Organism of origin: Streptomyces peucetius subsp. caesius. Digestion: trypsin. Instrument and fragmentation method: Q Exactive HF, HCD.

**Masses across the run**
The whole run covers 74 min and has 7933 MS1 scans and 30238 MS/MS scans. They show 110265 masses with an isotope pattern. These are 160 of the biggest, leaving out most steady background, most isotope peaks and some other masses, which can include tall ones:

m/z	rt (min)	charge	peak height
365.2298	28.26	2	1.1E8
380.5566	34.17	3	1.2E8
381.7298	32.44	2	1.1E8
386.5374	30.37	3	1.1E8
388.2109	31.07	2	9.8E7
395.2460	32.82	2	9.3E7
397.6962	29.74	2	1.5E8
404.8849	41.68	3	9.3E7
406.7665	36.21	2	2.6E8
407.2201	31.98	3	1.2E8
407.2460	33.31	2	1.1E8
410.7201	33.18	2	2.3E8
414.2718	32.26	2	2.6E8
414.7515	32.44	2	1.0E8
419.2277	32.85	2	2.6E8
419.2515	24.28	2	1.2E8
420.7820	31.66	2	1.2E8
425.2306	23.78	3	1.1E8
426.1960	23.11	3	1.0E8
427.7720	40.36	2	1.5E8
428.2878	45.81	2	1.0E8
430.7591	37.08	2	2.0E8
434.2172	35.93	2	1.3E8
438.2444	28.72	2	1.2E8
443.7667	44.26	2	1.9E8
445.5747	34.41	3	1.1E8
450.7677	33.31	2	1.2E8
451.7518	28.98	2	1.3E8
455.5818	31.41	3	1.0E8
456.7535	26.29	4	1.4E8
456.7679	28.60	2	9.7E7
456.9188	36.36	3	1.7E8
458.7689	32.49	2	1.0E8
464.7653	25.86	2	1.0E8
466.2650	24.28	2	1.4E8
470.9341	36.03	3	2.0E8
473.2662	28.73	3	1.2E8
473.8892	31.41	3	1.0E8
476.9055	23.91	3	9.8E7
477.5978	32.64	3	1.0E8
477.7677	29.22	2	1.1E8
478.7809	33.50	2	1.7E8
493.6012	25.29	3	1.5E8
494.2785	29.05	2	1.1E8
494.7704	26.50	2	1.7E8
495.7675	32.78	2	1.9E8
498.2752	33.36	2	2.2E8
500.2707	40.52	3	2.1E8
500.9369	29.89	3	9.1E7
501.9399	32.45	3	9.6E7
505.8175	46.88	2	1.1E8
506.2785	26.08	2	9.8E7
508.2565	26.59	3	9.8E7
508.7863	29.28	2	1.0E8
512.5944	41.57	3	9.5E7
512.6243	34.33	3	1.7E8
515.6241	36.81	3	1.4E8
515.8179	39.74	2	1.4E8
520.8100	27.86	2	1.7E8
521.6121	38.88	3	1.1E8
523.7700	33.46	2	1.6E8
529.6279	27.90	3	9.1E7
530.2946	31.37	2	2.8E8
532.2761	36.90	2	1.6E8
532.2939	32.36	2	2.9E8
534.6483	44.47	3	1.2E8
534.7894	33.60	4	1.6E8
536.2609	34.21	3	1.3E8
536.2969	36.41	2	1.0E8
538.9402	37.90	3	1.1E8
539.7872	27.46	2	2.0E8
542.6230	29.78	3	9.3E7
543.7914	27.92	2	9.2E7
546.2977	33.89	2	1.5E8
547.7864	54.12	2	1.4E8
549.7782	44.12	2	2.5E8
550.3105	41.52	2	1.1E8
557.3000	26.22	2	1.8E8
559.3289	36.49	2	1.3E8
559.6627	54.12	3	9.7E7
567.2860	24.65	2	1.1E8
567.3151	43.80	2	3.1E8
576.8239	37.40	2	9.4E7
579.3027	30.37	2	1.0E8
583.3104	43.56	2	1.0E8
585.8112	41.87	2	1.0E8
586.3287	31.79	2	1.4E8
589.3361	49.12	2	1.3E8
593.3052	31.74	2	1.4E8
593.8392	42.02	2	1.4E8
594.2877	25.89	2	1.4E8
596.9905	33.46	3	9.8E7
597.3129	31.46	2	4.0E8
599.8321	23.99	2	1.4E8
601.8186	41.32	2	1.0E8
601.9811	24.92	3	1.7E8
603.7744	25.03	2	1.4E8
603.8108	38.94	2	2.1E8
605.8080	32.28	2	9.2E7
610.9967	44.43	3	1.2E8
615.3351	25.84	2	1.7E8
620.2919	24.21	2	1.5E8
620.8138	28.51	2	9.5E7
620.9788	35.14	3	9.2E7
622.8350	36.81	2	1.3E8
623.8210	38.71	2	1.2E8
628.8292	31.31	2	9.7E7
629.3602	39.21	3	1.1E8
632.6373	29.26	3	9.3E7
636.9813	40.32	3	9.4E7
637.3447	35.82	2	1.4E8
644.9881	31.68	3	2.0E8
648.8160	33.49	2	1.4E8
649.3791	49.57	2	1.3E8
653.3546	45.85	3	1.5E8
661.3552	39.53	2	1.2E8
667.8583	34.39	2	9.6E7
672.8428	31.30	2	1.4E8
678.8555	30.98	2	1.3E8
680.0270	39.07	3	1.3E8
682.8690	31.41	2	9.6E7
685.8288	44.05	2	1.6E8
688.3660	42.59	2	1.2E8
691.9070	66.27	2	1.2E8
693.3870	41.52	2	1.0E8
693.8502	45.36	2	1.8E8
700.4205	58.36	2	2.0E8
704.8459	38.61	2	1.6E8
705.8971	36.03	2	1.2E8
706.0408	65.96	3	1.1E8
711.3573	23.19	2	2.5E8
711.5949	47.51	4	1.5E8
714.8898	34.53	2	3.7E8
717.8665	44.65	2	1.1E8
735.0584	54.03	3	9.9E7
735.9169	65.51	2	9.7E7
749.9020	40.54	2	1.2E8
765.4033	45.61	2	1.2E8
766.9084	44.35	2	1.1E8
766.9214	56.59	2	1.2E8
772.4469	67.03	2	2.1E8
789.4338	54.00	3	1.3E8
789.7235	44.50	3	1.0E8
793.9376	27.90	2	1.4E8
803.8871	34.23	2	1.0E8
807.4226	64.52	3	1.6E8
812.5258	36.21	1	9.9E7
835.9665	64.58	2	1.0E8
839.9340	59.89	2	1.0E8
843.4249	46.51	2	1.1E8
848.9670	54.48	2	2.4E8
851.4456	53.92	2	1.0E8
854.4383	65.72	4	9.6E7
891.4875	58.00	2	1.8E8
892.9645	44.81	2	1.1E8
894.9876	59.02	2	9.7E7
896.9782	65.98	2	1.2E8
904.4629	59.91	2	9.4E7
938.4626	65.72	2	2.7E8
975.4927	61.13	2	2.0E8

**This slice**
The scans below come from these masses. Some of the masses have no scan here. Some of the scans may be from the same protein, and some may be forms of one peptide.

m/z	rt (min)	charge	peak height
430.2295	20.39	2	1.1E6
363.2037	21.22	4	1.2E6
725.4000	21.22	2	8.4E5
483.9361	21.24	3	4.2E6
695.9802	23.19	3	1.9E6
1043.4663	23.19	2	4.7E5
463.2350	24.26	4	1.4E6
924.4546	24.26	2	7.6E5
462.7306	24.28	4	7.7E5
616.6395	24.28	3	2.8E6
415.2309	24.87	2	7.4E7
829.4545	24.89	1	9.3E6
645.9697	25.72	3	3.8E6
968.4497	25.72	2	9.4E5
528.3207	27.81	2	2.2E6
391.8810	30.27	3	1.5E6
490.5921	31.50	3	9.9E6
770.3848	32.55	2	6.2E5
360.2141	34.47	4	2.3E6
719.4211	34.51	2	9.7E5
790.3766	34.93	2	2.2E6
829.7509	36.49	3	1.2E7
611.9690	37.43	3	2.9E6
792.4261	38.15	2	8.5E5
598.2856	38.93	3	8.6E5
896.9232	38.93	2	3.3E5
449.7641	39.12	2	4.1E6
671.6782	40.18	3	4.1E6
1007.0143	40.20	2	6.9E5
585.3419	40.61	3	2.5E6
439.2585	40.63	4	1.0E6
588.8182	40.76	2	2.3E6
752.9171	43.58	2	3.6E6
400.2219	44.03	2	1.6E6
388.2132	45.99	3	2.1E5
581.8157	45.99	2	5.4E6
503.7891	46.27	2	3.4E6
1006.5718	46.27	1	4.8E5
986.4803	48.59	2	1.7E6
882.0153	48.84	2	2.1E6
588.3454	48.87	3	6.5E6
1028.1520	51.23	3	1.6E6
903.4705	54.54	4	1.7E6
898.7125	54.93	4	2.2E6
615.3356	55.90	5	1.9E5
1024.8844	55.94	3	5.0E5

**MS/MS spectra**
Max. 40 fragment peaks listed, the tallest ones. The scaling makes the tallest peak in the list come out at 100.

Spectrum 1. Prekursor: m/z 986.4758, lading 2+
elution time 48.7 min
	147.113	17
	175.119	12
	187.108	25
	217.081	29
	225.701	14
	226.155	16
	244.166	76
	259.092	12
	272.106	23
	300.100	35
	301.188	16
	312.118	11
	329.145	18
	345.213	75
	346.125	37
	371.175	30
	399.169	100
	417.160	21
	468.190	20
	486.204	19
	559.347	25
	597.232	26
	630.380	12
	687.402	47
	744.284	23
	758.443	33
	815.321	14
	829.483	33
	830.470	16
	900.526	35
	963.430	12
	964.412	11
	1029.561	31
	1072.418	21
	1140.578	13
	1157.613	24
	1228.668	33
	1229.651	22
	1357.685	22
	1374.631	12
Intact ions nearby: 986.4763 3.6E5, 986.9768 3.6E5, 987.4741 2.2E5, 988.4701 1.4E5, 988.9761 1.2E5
Peptide: no reliable match

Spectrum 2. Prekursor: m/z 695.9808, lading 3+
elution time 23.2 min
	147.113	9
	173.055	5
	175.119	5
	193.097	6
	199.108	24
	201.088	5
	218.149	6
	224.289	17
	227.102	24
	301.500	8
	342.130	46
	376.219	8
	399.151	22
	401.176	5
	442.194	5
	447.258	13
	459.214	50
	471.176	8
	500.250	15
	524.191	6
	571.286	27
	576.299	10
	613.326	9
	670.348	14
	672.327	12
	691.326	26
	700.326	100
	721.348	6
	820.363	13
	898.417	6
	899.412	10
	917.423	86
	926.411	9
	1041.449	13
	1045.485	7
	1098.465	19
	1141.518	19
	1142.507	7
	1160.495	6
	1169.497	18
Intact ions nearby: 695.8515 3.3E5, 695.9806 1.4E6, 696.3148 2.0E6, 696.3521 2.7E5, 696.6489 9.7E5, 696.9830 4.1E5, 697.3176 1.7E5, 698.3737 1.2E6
Peptide: RDEVAEPEDGAPEDEAGTAK, 99%
Assigned peaks:
147.113: y1
173.055: int(DG)
199.108: int(EP-CO)
201.088: int(AE)
218.149: y2
227.102: int(EP)
342.130: int(PED)
376.219: y4
399.151: int(PEDG)
401.176: b3
447.258: y5
459.214: y9++
500.250: b4
571.286: b5
576.299: y6
672.327: a6
691.326: y7
700.326: b6
820.363: y8
899.412: y9-H2O
917.423: y9
926.411: b8
1041.449: b9
1045.485: y11
1098.465: b10
1141.518: a11
1142.507: y12-H2O
1160.495: y12
1169.497: b11

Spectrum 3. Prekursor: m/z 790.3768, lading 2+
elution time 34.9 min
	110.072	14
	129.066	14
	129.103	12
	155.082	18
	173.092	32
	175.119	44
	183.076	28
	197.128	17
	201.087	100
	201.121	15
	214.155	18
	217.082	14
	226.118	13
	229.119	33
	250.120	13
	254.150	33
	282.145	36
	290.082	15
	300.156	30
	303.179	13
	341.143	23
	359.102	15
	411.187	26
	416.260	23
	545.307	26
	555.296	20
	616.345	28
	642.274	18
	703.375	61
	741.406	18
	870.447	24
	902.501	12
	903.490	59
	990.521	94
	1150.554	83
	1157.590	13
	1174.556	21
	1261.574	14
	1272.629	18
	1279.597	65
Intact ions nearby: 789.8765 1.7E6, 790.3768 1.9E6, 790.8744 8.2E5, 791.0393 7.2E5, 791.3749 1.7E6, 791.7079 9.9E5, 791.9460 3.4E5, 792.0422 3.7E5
Peptide: EAVEC[+57.0215]SLSSAELQR selected as M+1, 99%
Assigned peaks:
173.092: a2
175.119: y1
183.076: b2-H2O
201.087: b2
229.119: int(VE)
282.145: b3-H2O
290.082: int(EC[+57.0215])
300.156: b3
303.179: y2
411.187: b4-H2O
416.260: y3
545.307: y4
616.345: y5
703.375: y6
903.490: y8
990.521: y9
1150.554: y10
1279.597: y11

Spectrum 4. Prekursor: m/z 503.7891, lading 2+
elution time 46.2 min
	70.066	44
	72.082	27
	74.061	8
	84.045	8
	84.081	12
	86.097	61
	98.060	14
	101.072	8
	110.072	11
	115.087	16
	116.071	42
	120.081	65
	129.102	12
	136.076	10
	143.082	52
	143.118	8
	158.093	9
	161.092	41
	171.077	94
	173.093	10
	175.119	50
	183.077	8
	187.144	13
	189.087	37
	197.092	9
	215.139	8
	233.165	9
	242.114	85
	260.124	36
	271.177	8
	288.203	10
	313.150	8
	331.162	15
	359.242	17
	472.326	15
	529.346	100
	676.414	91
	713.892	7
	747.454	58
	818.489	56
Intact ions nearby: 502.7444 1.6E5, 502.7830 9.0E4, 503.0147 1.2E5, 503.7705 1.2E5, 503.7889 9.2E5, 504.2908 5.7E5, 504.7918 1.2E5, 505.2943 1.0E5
Peptide: STAAFGLALR, 99%
From: Cob(I)yrinic acid a,c-diamide adenosyltransferase (cobO, A0ABY6I384)
Assigned peaks:
74.061: T immonium
86.097: L/I immonium
115.087: int(AA-CO)
120.081: F immonium
143.082: int(AA)
158.093: y1-NH3
161.092: a2
171.077: b2-H2O
173.093: int(TA)
175.119: y1
189.087: b2
242.114: b3-H2O
260.124: b3
271.177: y2-NH3
288.203: y2
313.150: b4-H2O
331.162: b4
359.242: y3
472.326: y4
529.346: y5
676.414: y6
747.454: y7
818.489: y8

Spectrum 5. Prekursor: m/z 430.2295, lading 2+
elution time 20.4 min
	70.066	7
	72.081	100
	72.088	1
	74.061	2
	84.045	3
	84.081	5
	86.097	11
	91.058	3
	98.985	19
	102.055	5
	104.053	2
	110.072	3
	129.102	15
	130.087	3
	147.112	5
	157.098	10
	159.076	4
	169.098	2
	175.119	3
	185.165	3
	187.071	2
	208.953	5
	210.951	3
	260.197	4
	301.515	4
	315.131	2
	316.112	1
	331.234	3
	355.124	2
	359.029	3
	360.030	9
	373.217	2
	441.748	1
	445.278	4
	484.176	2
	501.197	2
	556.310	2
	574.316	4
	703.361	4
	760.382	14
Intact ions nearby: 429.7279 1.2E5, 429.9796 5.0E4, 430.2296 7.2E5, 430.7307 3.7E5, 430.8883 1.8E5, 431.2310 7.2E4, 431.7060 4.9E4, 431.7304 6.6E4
Peptide: VGEENALK, 99%
From: Cob(I)yrinic acid a,c-diamide adenosyltransferase (cobO, A0ABY6I384)
Assigned peaks:
72.081: V immonium
84.045: E-H2O immonium
84.081: K-NH3 immonium
86.097: L/I immonium
102.055: E immonium
129.102: a2
130.087: y1-NH3
147.112: y1
157.098: b2
159.076: int(GE-CO)
187.071: int(GE)
260.197: y2
315.131: int(ENA)
316.112: int(GEE)
331.234: y3
445.278: y4
556.310: y5-H2O
574.316: y5
703.361: y6
760.382: y7

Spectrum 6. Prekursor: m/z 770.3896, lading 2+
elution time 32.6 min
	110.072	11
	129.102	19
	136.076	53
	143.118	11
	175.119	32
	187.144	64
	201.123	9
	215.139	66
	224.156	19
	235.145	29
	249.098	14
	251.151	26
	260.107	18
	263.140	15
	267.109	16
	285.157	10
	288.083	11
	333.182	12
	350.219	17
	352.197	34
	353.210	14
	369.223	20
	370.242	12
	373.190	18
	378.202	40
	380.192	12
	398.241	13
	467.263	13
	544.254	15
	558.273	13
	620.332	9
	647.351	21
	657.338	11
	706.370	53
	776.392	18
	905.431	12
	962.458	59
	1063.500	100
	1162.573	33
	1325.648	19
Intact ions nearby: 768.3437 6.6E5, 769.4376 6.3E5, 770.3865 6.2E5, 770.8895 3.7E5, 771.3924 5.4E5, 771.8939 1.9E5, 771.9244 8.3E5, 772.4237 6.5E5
Peptide: TLYVTGEESASQVR, 99%
From: DNA repair protein RadA (radA, A0ABY6I9F4)
Assigned peaks:
136.076: Y immonium
175.119: y1
187.144: a2
201.123: int(VT)
215.139: b2
235.145: int(YV-CO)
263.140: int(YV)
378.202: b3
380.192: y7-NH3++
647.351: y6
776.392: y7
905.431: y8
962.458: y9
1063.500: y10
1162.573: y11
1325.648: y12

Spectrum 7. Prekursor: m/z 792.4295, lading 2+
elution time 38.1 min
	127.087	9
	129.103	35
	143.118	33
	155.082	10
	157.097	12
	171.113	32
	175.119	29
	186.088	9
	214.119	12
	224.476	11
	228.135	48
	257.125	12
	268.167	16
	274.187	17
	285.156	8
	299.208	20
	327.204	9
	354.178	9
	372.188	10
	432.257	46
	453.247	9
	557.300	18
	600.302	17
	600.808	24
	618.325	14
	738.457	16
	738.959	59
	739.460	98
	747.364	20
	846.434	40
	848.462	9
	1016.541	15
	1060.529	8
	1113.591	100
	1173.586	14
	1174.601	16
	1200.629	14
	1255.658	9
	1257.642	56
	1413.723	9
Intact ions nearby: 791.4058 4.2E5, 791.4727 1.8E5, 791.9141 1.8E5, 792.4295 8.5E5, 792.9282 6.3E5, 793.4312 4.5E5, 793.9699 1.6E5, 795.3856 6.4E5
Peptide: AVGVGSPGIVEADGTVR, 90%
From: ROK family protein (OGH68_04880, A0ABY6I1L4)
Assigned peaks:
127.087: int(PG-CO)
129.103: int(VG-CO)
143.118: a2
155.082: int(PG)
157.097: int(VG)
171.113: b2
175.119: y1
214.119: int(GVG)
228.135: b3
268.167: int(PGI)
274.187: y2
299.208: a4
327.204: b4
432.257: y4
453.247: b6-H2O
557.300: y11++
618.325: y6
747.364: y7
846.434: y8
1016.541: y10
1113.591: y11
1200.629: y12
1257.642: y13
1413.723: y15

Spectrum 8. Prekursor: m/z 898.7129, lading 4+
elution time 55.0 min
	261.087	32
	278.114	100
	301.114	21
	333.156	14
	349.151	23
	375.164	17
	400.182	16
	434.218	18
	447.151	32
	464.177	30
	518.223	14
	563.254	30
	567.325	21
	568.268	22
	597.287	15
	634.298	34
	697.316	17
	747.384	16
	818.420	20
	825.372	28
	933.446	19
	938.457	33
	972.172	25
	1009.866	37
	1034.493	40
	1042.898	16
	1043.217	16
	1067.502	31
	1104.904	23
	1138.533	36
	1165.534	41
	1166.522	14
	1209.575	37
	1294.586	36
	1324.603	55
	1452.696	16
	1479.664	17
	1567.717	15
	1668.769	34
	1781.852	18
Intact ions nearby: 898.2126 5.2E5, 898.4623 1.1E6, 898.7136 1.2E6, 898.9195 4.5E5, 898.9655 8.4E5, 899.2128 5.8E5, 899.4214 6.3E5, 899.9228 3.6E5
Peptide: YNADVLGGGRPVLTGPQIITDKDAAELQEYTER selected as M+2, 98%
Assigned peaks:
261.087: b2-NH3
278.114: b2
301.114: int(NAD)
349.151: b3
400.182: int(NADV)
447.151: b4-NH3
464.177: b4
568.268: y4
697.316: y5
825.372: y6
938.457: y7
972.172: y27+++
1009.866: y28+++
1042.898: y29+++
1067.502: y8
1104.904: y31+++
1138.533: y9
1209.575: y10
1324.603: y11
1452.696: y12
1567.717: y13
1668.769: y14
1781.852: y15

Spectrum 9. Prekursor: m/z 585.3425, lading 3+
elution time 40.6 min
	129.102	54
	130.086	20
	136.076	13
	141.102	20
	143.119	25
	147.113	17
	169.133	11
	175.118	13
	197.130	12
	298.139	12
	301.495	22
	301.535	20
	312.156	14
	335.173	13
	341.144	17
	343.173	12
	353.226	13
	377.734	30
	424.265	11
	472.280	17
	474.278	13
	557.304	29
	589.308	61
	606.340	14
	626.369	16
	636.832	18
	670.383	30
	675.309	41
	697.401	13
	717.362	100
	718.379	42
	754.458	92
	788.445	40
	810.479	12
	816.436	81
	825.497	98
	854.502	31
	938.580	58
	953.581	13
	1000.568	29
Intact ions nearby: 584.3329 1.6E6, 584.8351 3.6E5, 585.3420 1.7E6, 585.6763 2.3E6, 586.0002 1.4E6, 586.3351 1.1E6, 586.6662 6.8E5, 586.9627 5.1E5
Peptide: RLGFDQVIAPVRPSAK, 90%
Assigned peaks:
129.102: y1-H2O
130.086: y1-NH3
147.113: y1
169.133: int(PV-CO)
197.130: int(PV)
377.734: y7++
424.265: int(APVR)
474.278: b4
589.308: b5
717.362: b6
754.458: y7
788.445: a7
816.436: b7
825.497: y8
938.580: y9
1000.568: b9
Further peaks fit a co-eluting peptide: RADTLILAVKPQDMGK/3 at m/z 586.00, with y3 335.173, b3 343.173, b5 557.304, y6 675.309, b9 953.581

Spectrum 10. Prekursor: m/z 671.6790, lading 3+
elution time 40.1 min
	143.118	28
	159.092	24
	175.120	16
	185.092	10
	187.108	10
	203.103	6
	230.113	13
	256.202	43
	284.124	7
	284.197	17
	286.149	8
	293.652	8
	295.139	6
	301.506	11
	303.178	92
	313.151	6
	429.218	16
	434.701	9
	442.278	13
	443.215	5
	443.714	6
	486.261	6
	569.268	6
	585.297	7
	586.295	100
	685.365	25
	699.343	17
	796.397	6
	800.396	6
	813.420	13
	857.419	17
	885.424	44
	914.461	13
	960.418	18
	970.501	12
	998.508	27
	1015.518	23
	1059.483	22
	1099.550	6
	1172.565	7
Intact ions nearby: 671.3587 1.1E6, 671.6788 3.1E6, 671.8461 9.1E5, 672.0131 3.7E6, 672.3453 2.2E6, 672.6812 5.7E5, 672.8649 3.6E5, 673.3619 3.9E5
Peptide: LDRAENWITTQVPADQR, 99%
Assigned peaks:
159.092: W immonium
175.120: y1
185.092: int(TT-H2O)
203.103: int(TT)
230.113: int(TQ)
284.124: int(PAD)
286.149: y2-NH3
293.652: y5++
303.178: y2
434.701: b7-NH3++
443.215: b7++
443.714: b7++ isotope
569.268: y5-NH3
585.297: b5
586.295: y5
685.365: y6
699.343: b6
796.397: y7-NH3
813.420: y7
885.424: b7
914.461: y8
998.508: b8
1015.518: y9
1099.550: b9

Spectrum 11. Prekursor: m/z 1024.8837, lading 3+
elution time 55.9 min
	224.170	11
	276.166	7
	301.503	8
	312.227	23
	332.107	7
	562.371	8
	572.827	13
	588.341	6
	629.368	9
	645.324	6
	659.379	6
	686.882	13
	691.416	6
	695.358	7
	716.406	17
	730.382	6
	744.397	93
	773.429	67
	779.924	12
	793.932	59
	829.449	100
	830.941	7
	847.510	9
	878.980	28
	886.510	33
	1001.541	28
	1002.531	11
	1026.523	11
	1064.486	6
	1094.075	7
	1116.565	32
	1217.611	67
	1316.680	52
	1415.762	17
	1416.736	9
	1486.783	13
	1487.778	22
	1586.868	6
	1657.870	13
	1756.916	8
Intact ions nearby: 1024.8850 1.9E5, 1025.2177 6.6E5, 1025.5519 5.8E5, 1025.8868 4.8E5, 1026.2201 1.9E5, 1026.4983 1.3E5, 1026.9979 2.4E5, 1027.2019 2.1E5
Peptide: VVLLHERPEAIDDVAVVTDDIGGAQLATR, 99%
Assigned peaks:
276.166: y2
312.227: b3
332.107: int(TDD)
562.371: b5
572.827: b10++
588.341: y5
629.368: b11++
659.379: y6
686.882: b12++
691.416: b6
716.406: y7
744.397: b13++
773.429: y8
793.932: b14++
829.449: b15++
847.510: b7
878.980: b16++
886.510: y9
1001.541: y10
1094.075: b20++
1116.565: y11
1217.611: y12
1316.680: y13
1415.762: y14
1486.783: y15
1487.778: b13
1586.868: b14
1657.870: b15

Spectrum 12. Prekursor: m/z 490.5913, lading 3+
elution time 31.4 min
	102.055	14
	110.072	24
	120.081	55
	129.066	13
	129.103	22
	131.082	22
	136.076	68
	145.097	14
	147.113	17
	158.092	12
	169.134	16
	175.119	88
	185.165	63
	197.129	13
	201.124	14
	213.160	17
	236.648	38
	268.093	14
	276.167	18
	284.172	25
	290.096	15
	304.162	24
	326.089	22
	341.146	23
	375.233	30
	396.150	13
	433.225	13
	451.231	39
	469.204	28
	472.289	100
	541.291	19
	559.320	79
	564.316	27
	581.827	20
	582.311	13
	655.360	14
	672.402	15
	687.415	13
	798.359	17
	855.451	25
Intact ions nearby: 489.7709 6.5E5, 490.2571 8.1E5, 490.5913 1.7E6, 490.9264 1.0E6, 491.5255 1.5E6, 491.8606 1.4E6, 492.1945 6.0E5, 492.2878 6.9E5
Peptide: VLGASGEGGTVAWHK selected as M+1, 85%
From: Cob(I)yrinic acid a,c-diamide adenosyltransferase (cobO, A0ABY6I384)
Assigned peaks:
102.055: E immonium
110.072: H immonium
129.103: y1-H2O
147.113: y1
185.165: a2
213.160: b2
284.172: y2
541.291: y4
855.451: y8

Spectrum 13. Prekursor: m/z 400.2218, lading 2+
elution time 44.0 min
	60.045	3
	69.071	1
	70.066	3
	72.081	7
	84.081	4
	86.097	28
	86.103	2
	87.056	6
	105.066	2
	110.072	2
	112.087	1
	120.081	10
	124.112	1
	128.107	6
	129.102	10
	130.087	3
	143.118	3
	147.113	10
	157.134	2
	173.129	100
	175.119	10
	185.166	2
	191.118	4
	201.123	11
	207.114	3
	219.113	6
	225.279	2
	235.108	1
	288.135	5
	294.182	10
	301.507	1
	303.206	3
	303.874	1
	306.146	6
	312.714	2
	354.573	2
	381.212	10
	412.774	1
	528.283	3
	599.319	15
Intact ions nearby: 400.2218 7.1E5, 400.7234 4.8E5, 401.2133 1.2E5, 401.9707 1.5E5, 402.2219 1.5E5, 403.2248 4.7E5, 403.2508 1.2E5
Peptide: SIAFSFK, 99%
From: DUF8017 domain-containing protein (OGH68_05035, A0ABY6I1P7)
Assigned peaks:
60.045: a1
84.081: K-NH3 immonium
86.097: L/I immonium
120.081: F immonium
129.102: y1-H2O
130.087: y1-NH3
147.113: y1
173.129: a2
191.118: int(AF-CO)
201.123: b2
207.114: int(FS-CO)
219.113: int(AF)
235.108: int(FS)
288.135: int(AFS-H2O)
294.182: y2
306.146: int(AFS)
381.212: y3
528.283: y4
599.319: y5

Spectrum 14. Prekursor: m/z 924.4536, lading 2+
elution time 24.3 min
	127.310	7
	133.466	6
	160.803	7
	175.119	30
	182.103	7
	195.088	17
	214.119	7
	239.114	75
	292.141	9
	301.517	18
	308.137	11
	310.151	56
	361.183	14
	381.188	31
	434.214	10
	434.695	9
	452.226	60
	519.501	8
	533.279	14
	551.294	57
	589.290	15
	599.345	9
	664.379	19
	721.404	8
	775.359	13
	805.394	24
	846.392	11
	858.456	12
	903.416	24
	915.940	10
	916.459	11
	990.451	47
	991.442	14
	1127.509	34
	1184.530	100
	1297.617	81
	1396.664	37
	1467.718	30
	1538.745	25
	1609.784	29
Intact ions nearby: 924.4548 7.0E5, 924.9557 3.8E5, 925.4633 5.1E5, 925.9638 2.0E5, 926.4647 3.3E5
Peptide: THAAAVLGHSGAGEVEADR, 99%
Assigned peaks:
175.119: y1
195.088: int(GH)
214.119: int(AAA)
239.114: b2
292.141: b3-H2O
310.151: b3
361.183: y3
381.188: b4
434.214: b5-H2O
452.226: b5
533.279: b6-H2O
551.294: b6
589.290: y5
664.379: b7
721.404: b8
775.359: y7
805.394: y17++
846.392: y8
858.456: b9
903.416: y9
915.940: precursor-NH3++
990.451: y10
1127.509: y11
1184.530: y12
1297.617: y13
1467.718: y15
1538.745: y16
1609.784: y17

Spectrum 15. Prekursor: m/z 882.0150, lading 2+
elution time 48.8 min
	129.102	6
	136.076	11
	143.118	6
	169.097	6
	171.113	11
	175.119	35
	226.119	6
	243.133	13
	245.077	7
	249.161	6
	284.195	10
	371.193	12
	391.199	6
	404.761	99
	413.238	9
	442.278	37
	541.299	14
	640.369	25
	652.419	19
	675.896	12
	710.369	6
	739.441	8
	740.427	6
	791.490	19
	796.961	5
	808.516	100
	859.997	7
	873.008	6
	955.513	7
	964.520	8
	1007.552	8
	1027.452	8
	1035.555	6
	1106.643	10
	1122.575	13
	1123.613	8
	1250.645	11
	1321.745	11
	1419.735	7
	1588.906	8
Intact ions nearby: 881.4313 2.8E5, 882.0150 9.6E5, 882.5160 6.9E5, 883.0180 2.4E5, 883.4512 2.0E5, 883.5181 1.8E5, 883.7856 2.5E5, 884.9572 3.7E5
Peptide: AVLEQVVTDPLRPVAR, 99%
Assigned peaks:
143.118: a2
171.113: b2
175.119: y1
243.133: int(LE)
284.195: b3
371.193: int(LEQ)
413.238: b4
442.278: y4
541.299: b5
640.369: b6
675.896: y12++
739.441: b7
791.490: y7-NH3
796.961: y14++
808.516: y7
873.008: precursor-H2O++
955.513: b9
1106.643: y10-NH3
1321.745: b12
1588.906: b15

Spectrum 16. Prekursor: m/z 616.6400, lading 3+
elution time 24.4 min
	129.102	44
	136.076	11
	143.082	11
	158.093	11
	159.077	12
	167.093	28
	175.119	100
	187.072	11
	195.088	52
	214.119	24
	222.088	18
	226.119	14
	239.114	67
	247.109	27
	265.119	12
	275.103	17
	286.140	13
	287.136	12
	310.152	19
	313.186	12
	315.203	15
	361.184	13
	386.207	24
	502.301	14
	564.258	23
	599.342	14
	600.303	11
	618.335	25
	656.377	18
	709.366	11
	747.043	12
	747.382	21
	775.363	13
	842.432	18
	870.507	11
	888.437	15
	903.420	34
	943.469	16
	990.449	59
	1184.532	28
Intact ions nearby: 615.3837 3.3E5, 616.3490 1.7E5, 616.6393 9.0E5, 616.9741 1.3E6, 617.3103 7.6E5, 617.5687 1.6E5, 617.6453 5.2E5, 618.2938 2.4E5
The same neutral mass as scan 14, at another charge and at about the same time. Recurring here: scan 14's b2, b3, y1, y3, y7, y9, y10 and y12.
Peptide: THAAAVLGHSGAGEVEADR, 99%
Assigned peaks:
143.082: int(AA)
158.093: y1-NH3
159.077: int(GE-CO)
167.093: int(GH-CO)
175.119: y1
187.072: int(GE)
195.088: int(GH)
214.119: int(AAA)
239.114: b2
286.140: int(GEV)
310.152: b3
313.186: int(AAAV)
361.184: y3
564.258: y11++
775.363: y7
903.420: y9
990.449: y10
1184.532: y12

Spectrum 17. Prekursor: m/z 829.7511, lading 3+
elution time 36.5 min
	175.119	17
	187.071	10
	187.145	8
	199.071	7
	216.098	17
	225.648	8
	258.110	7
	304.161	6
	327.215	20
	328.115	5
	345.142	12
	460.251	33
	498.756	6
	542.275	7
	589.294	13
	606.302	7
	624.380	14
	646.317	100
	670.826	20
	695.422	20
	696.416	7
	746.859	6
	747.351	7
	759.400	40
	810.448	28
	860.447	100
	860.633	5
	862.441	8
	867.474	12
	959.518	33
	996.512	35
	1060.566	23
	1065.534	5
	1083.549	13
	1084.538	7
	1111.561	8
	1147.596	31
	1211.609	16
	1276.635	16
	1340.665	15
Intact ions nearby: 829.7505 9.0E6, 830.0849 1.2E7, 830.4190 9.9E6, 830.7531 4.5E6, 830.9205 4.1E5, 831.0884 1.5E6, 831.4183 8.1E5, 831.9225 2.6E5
Peptide: no confident match

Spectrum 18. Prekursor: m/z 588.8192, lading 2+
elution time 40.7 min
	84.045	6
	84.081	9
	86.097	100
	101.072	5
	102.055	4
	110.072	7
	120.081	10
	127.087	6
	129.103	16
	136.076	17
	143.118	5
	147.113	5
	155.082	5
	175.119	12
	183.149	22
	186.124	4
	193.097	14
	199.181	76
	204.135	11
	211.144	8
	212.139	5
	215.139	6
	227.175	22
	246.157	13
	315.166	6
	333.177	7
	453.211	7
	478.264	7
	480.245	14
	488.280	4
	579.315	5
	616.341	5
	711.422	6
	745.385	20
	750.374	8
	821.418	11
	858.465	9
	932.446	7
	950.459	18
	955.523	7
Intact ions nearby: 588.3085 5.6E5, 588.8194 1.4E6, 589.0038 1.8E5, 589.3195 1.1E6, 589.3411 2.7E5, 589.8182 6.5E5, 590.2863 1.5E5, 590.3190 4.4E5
Peptide: LIEAGNVFEGK, 99%
Assigned peaks:
84.045: E-H2O immonium
84.081: K-NH3 immonium
86.097: L/I immonium
102.055: E immonium
120.081: F immonium
129.103: y1-H2O
147.113: y1
186.124: y2-H2O
199.181: a2
204.135: y2
227.175: b2
315.166: y3-H2O
333.177: y3
480.245: y4
579.315: y5
750.374: y7
821.418: y8
932.446: y9-H2O
950.459: y9
Further peaks fit a co-eluting peptide: GYPIEQLAER/2 at m/z 588.31, with y1 175.119, y4 488.280, y5 616.341, y6 745.385, y7 858.465, y8 955.523

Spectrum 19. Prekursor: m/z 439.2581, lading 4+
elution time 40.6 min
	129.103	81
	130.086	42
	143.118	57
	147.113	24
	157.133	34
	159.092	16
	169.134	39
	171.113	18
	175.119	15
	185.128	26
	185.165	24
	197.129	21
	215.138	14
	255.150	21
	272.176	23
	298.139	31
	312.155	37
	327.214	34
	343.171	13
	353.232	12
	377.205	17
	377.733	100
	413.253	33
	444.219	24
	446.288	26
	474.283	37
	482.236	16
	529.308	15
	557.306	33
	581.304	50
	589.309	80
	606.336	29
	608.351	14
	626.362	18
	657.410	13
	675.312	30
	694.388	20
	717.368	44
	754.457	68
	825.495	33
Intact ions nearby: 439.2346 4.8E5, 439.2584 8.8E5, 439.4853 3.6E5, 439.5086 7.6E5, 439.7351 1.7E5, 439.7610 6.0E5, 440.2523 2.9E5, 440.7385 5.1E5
The same neutral mass as scan 9, at another charge and at about the same time. The peaks in common include scan 9's b4, b5, b6, y1, y7, y7++ and y8.
Peptide: RLGFDQVIAPVRPSAK, 99%
Assigned peaks:
129.103: y1-H2O
130.086: y1-NH3
147.113: y1
327.214: b3
353.232: int(PVR)
377.733: y7++
413.253: y8++
446.288: a4
474.283: b4
589.309: b5
608.351: int(PVRPSA)
657.410: y6
717.368: b6
754.457: y7
825.495: y8

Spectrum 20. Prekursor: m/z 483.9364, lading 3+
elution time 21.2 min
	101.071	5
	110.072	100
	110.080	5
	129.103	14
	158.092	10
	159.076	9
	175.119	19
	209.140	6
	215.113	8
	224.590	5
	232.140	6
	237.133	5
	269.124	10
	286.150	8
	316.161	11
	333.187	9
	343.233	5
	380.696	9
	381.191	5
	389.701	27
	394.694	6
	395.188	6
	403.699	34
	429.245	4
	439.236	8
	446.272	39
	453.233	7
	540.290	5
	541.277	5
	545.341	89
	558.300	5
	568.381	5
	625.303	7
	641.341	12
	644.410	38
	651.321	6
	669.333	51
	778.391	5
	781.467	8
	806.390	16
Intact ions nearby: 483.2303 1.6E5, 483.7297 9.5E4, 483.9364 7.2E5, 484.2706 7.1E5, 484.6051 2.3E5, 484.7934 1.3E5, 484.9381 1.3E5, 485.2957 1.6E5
Peptide: ERPGTQHVVITGR, 99%
From: Cob(I)yrinic acid a,c-diamide adenosyltransferase (cobO, A0ABY6I384)
Assigned peaks:
101.071: Q immonium
110.072: H immonium
158.092: y1-NH3
159.076: int(GT)
175.119: y1
209.140: int(HV-CO)
215.113: y2-NH3
232.140: y2
237.133: int(HV)
269.124: b2-NH3
286.150: b2
316.161: y3-NH3
333.187: y3
394.694: b7-H2O++
395.188: b7-NH3++
403.699: b7++
429.245: y4-NH3
446.272: y4
453.233: b8++
541.277: b5
545.341: y5
641.341: a6
644.410: y6
651.321: b6-H2O
669.333: b6
778.391: a7
781.467: y7
806.390: b7

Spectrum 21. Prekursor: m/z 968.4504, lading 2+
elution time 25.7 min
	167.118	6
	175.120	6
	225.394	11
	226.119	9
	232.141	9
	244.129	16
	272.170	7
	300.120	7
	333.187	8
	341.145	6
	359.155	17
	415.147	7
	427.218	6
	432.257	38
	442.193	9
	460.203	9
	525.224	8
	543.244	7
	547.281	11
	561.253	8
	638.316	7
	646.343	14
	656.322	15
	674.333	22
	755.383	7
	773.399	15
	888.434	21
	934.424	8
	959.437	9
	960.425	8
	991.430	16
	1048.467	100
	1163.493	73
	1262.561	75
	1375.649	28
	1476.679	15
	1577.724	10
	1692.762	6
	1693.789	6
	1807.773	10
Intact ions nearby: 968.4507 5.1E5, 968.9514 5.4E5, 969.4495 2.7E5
Peptide: KDDTTIVDGGGNSEDVTGR, 99%
Assigned peaks:
175.120: y1
226.119: b2-H2O
232.141: y2
244.129: b2
333.187: y3
341.145: b3-H2O
359.155: b3
432.257: y4
442.193: b4-H2O
460.203: b4
543.244: b5-H2O
547.281: y5
561.253: b5
646.343: a6
656.322: b6-H2O
674.333: b6
755.383: b7-H2O
773.399: b7
888.434: b8
934.424: y9
959.437: precursor-H2O++
991.430: y10
1048.467: y11
1163.493: y12
1262.561: y13
1375.649: y14
1476.679: y15
1577.724: y16
1692.762: y17
1807.773: y18

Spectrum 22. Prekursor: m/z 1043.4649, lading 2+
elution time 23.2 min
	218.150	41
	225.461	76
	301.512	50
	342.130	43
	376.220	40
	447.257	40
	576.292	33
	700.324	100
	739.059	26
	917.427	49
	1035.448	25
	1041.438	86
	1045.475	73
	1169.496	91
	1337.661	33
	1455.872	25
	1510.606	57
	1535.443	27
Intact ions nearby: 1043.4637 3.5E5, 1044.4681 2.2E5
Same neutral mass as scan 2, at another charge and at about the same time. The peaks in common include that scan's b9, b11, y2, y4, y5, y6, y9 and y11.
Peptide: RDEVAEPEDGAPEDEAGTAK, 90%
Assigned peaks:
218.150: y2
342.130: int(PED)
376.220: y4
447.257: y5
576.292: y6
700.324: b6
917.427: y9
1041.438: b9
1045.475: y11
1169.496: b11
1510.606: b14

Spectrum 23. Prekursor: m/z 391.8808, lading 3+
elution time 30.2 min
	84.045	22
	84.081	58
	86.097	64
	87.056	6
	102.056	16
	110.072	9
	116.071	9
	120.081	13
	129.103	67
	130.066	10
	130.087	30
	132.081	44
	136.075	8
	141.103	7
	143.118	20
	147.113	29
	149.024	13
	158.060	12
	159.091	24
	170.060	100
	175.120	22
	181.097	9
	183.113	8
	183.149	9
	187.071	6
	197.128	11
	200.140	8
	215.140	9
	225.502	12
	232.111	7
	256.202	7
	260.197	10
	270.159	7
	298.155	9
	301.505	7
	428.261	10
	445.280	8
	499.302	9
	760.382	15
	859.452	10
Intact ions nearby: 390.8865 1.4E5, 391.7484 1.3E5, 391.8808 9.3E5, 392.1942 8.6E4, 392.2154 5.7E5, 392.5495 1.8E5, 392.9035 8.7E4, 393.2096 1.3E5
Against scan 5, this peptide measures about 314.18 Da heavier. The peaks in common include that scan's y1, y2, y4 and y7.
Peptide: WKVGEENALK, 99%
From: Cob(I)yrinic acid a,c-diamide adenosyltransferase (cobO, A0ABY6I384)
Assigned peaks:
84.045: E-H2O immonium
84.081: K-NH3 immonium
86.097: L/I immonium
87.056: N immonium
102.056: E immonium
129.103: y1-H2O
130.087: y1-NH3
147.113: y1
159.091: W immonium
260.197: y2
298.155: b2-NH3
445.280: y4
760.382: y7
859.452: y8

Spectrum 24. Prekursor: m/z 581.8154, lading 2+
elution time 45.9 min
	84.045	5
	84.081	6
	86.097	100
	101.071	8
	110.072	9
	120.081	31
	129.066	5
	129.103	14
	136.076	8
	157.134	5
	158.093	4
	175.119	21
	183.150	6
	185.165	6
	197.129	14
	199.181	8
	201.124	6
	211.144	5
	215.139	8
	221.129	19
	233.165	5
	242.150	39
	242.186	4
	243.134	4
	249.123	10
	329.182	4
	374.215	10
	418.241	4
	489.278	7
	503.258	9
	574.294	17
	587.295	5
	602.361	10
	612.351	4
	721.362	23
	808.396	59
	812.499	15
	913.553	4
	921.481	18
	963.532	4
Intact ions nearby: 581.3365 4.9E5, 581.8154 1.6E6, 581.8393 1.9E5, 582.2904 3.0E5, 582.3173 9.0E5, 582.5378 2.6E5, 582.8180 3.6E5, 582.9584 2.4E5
Peptide: GALLSFAEAQR, 99%
Assigned peaks:
84.045: E-H2O immonium
86.097: L/I immonium
101.071: a2
120.081: F immonium
129.066: b2
158.093: y1-NH3
175.119: y1
201.124: int(LS)
242.150: b3
374.215: y3
503.258: y4
574.294: y5
721.362: y6
808.396: y7
921.481: y8

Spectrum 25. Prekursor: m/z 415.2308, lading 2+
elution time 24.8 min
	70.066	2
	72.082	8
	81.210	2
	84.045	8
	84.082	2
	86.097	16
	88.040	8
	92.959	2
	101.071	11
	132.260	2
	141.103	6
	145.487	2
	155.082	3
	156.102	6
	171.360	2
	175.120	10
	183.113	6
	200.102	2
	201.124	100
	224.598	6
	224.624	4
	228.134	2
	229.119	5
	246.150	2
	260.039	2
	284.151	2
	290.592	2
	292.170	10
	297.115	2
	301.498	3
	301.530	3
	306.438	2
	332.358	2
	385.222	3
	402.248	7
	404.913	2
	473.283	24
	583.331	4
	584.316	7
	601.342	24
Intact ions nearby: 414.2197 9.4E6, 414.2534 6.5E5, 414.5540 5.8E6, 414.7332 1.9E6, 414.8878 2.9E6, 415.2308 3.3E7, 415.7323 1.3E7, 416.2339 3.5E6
Peptide: DIQANIR, 90%
Assigned peaks:
84.045: Q-NH3 immonium
86.097: L/I immonium
88.040: a1
101.071: Q immonium
175.120: y1
200.102: int(QA)
201.124: a2
228.134: int(NI)
229.119: b2
385.222: y3-NH3
402.248: y3
473.283: y4
584.316: y5-NH3
601.342: y5

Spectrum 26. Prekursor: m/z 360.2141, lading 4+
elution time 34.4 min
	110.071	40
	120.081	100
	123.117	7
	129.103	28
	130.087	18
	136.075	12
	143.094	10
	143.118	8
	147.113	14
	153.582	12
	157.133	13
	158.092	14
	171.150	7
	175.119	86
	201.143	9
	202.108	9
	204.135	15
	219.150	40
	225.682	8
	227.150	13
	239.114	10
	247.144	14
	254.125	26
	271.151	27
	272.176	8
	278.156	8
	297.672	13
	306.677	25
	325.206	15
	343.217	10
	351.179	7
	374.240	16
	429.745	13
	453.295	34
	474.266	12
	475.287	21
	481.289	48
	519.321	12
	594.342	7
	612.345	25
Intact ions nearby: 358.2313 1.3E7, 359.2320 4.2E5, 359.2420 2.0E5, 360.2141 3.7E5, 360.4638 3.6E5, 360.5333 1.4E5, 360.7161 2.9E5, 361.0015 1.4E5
Peptide: NRPLVFVHTGIGK, 99%
From: Cob(I)yrinic acid a,c-diamide adenosyltransferase (cobO, A0ABY6I384)
Assigned peaks:
110.071: H immonium
120.081: F immonium
129.103: y1-H2O
130.087: y1-NH3
147.113: y1
204.135: y2
219.150: int(VF-CO)
239.114: int(HT)
247.144: int(VF)
254.125: b2-NH3
271.151: b2
297.672: y6-H2O++
306.677: y6++
351.179: b3-NH3
374.240: y4
429.745: y8++
453.295: a4
475.287: y5
481.289: b4
594.342: y6-H2O
612.345: y6

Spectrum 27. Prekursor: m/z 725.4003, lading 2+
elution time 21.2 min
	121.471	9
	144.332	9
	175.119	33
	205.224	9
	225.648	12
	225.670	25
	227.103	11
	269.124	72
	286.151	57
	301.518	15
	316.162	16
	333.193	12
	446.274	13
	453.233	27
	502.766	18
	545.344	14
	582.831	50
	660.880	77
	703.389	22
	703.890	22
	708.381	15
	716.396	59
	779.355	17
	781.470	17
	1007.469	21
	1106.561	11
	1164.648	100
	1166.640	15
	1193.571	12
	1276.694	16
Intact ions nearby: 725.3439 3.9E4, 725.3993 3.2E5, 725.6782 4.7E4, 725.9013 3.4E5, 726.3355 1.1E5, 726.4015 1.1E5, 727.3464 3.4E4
Same neutral mass as scan 20, in a different charge state and at about the same time. The peaks in common include scan 20's b2, b8++, y1, y3, y4, y5 and y7.
Peptide: ERPGTQHVVITGR, 99%
From: Cob(I)yrinic acid a,c-diamide adenosyltransferase (cobO, A0ABY6I384)
Assigned peaks:
175.119: y1
269.124: b2-NH3
286.151: b2
316.162: y3-NH3
333.193: y3
446.274: y4
453.233: b8++
502.766: b9++
545.344: y5
582.831: y11++
660.880: y12++
716.396: precursor-H2O++
781.470: y7
1164.648: y11

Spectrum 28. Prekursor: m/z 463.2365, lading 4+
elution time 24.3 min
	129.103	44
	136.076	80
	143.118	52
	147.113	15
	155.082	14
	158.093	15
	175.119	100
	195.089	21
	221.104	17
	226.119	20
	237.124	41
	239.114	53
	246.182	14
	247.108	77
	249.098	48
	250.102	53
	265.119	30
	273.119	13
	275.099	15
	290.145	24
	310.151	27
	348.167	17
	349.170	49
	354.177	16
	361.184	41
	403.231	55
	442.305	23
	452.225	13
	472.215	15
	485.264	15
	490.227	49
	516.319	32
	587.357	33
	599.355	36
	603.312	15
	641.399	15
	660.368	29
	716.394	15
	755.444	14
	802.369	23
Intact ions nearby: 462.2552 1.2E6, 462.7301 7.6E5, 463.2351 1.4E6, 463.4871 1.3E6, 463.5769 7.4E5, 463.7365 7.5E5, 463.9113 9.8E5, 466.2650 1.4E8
Peptide: THAAAVLGHSGAGEVEADR selected as M+2, 90%
Assigned peaks:
158.093: y1-NH3
175.119: y1
221.104: b2-H2O
239.114: b2
273.119: y2-NH3
290.145: y2
310.151: b3
361.184: y3
452.225: b5
472.215: y4-H2O
490.227: y4

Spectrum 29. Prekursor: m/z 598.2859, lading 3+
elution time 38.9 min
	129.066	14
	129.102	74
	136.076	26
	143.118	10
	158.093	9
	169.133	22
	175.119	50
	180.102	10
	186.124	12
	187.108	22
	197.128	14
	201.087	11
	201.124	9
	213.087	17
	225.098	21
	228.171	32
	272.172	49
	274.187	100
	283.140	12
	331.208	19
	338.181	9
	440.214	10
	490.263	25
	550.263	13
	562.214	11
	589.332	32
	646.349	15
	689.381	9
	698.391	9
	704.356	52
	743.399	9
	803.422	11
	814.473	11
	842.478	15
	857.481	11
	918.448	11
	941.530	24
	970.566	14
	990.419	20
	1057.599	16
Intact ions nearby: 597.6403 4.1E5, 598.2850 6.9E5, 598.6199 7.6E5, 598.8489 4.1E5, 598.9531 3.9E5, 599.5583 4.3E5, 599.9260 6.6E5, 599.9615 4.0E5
Peptide: GADGKPDSFDVDVTDVR, 99%
Assigned peaks:
129.066: b2
158.093: y1-NH3
175.119: y1
274.187: y2
490.263: y4
562.214: int(PDSFD)
589.332: y5
704.356: y6
803.422: y7
918.448: y8
990.419: b10
Further peaks fit a co-eluting peptide: HSLVQALDGVR/2 at m/z 597.84, with b2 225.098, y3 331.208, b3 338.181, y8 857.481, y9 970.566, y10 1057.599

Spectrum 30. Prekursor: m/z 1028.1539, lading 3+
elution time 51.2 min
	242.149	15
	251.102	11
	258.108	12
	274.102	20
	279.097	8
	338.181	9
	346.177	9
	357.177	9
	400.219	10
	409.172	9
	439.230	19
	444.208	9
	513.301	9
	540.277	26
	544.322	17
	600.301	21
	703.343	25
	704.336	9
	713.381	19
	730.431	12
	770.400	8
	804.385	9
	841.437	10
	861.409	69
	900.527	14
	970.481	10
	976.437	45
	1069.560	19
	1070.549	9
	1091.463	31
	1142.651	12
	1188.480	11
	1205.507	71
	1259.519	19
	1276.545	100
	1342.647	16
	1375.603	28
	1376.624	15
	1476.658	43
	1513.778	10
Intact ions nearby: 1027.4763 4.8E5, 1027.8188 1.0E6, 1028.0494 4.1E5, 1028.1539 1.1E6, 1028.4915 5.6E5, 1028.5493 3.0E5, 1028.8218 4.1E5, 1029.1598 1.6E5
Peptide: AEKDGVIQEVSADYVTVANDDGTYTTYR selected as M+2, 99%
Assigned peaks:
242.149: int(IQ)
251.102: int(DY-CO)
258.108: int(QE)
274.102: int(SAD)
279.097: int(DY)
338.181: y2
357.177: int(QEV)
400.219: int(KDGV)
439.230: y3
444.208: b4
540.277: y4
600.301: b6
703.343: y5
713.381: b7
804.385: y6
841.437: b8
861.409: y7
970.481: b9
976.437: y8
1069.560: b10
1091.463: y9
1188.480: y10-NH3
1205.507: y10
1259.519: y11-NH3
1276.545: y11
1342.647: b13
1375.603: y12
1376.624: y25++
1476.658: y13

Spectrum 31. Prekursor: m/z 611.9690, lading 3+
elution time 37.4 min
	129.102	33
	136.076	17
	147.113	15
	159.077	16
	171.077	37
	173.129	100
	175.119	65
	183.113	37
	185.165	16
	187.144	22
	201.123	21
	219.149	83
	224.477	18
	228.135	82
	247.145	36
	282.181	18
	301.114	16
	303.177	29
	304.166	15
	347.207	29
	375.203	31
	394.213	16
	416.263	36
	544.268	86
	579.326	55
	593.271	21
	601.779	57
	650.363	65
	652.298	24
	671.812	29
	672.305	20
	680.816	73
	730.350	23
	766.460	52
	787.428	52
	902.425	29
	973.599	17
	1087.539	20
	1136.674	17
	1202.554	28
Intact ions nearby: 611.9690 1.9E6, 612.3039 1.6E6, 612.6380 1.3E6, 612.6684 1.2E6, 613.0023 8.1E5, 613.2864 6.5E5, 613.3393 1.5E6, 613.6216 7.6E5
Peptide: AGVFVGTN[+0.9840]GQDHAYLQR, 99%
Assigned peaks:
136.076: Y immonium
159.077: int(GT)
175.119: y1
219.149: int(VF-CO)
228.135: b3
247.145: int(VF)
301.114: int(N[+0.9840]GQ)
303.177: y2
304.166: int(GVF)
347.207: a4
375.203: b4
394.213: y6++
416.263: y3
544.268: y9++
579.326: y4
593.271: y10-NH3++
601.779: y10++
650.363: y5
652.298: y11++
671.812: y12-H2O++
672.305: y12-NH3++
680.816: y12++
730.350: y13++
787.428: y6
1087.539: y9
1202.554: y10

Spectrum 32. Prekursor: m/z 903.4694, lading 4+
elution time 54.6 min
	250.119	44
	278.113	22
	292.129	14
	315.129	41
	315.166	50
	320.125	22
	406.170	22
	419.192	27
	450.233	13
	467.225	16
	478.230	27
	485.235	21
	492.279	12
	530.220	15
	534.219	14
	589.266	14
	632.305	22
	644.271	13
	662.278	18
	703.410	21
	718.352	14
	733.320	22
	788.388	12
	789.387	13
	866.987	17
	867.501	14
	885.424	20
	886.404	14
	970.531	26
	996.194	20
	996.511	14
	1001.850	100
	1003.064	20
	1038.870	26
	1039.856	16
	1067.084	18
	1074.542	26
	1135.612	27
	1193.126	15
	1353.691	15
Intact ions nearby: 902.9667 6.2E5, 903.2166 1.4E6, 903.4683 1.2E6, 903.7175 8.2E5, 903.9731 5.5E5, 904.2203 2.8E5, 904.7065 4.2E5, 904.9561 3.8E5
Peptide: SLNYQPTVSSFDHESLAAAGQPPTRPEILLVDR selected as M+2, 90%
Assigned peaks:
315.166: b3
406.170: int(NYQ)
450.233: a4
467.225: int(HESL)
478.230: b4
589.266: b5-NH3
703.410: y12++
866.987: y16++
1001.850: y28+++
1067.084: y20++
1135.612: y21++
1193.126: y22++
1353.691: y25++

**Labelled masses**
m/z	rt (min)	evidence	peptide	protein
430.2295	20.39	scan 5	VGEENALK	cobO
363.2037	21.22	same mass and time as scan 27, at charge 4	ERPGTQHVVITGR	cobO
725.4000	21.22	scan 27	ERPGTQHVVITGR	cobO
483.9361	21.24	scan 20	ERPGTQHVVITGR	cobO
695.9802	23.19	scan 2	RDEVAEPEDGAPEDEAGTAK	-
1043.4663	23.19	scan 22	RDEVAEPEDGAPEDEAGTAK	-
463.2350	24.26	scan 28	THAAAVLGHSGAGEVEADR selected as M+2	-
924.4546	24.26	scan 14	THAAAVLGHSGAGEVEADR	-
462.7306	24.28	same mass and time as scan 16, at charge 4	THAAAVLGHSGAGEVEADR	-
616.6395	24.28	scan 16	THAAAVLGHSGAGEVEADR	-
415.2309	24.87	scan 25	DIQANIR	-
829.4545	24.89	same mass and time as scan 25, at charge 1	DIQANIR	-
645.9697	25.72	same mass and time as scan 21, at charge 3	KDDTTIVDGGGNSEDVTGR	-
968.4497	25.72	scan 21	KDDTTIVDGGGNSEDVTGR	-
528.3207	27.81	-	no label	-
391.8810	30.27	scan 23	WKVGEENALK	cobO
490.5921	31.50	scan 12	VLGASGEGGTVAWHK selected as M+1	cobO
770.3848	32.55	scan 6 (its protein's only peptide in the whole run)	TLYVTGEESASQVR	radA (rests on one peptide)
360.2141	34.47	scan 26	NRPLVFVHTGIGK	cobO
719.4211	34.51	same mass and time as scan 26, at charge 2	NRPLVFVHTGIGK	cobO
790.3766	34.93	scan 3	EAVEC[+57.0215]SLSSAELQR selected as M+1	-
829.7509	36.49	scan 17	no label	-
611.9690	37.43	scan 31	AGVFVGTN[+0.9840]GQDHAYLQR	-
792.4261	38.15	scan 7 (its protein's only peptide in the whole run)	AVGVGSPGIVEADGTVR	ROK family protein (A0ABY6I1L4) (rests on one peptide)
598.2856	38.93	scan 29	GADGKPDSFDVDVTDVR	-
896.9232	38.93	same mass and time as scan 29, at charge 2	GADGKPDSFDVDVTDVR	-
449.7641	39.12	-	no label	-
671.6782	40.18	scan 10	LDRAENWITTQVPADQR	-
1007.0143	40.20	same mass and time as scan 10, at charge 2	LDRAENWITTQVPADQR	-
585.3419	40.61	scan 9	RLGFDQVIAPVRPSAK	-
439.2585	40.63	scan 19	RLGFDQVIAPVRPSAK	-
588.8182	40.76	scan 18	LIEAGNVFEGK	-
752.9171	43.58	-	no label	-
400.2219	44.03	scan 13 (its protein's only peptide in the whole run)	SIAFSFK	DUF8017 domain-containing protein (A0ABY6I1P7) (rests on one peptide)
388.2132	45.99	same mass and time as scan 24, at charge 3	GALLSFAEAQR	-
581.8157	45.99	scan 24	GALLSFAEAQR	-
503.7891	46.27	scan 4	STAAFGLALR	cobO
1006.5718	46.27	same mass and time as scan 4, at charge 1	STAAFGLALR	cobO
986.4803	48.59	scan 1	no label	-
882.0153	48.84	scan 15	AVLEQVVTDPLRPVAR	-
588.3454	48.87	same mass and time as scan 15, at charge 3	AVLEQVVTDPLRPVAR	-
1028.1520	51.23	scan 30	AEKDGVIQEVSADYVTVANDDGTYTTYR selected as M+2	-
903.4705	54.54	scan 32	SLNYQPTVSSFDHESLAAAGQPPTRPEILLVDR selected as M+2	-
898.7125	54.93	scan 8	YNADVLGGGRPVLTGPQIITDKDAAELQEYTER selected as M+2	-
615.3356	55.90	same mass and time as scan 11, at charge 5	VVLLHERPEAIDDVAVVTDDIGGAQLATR	-
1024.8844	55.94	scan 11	VVLLHERPEAIDDVAVVTDDIGGAQLATR	-

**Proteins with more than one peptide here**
- Scans 4, 5, 12, 20, 23, 26 and 27: 6 peptides of Cob(I)yrinic acid a,c-diamide adenosyltransferase (cobO, A0ABY6I384). These scans cover residues 21-33, 36-45, 64-88 and 155-167 of its 202 residues.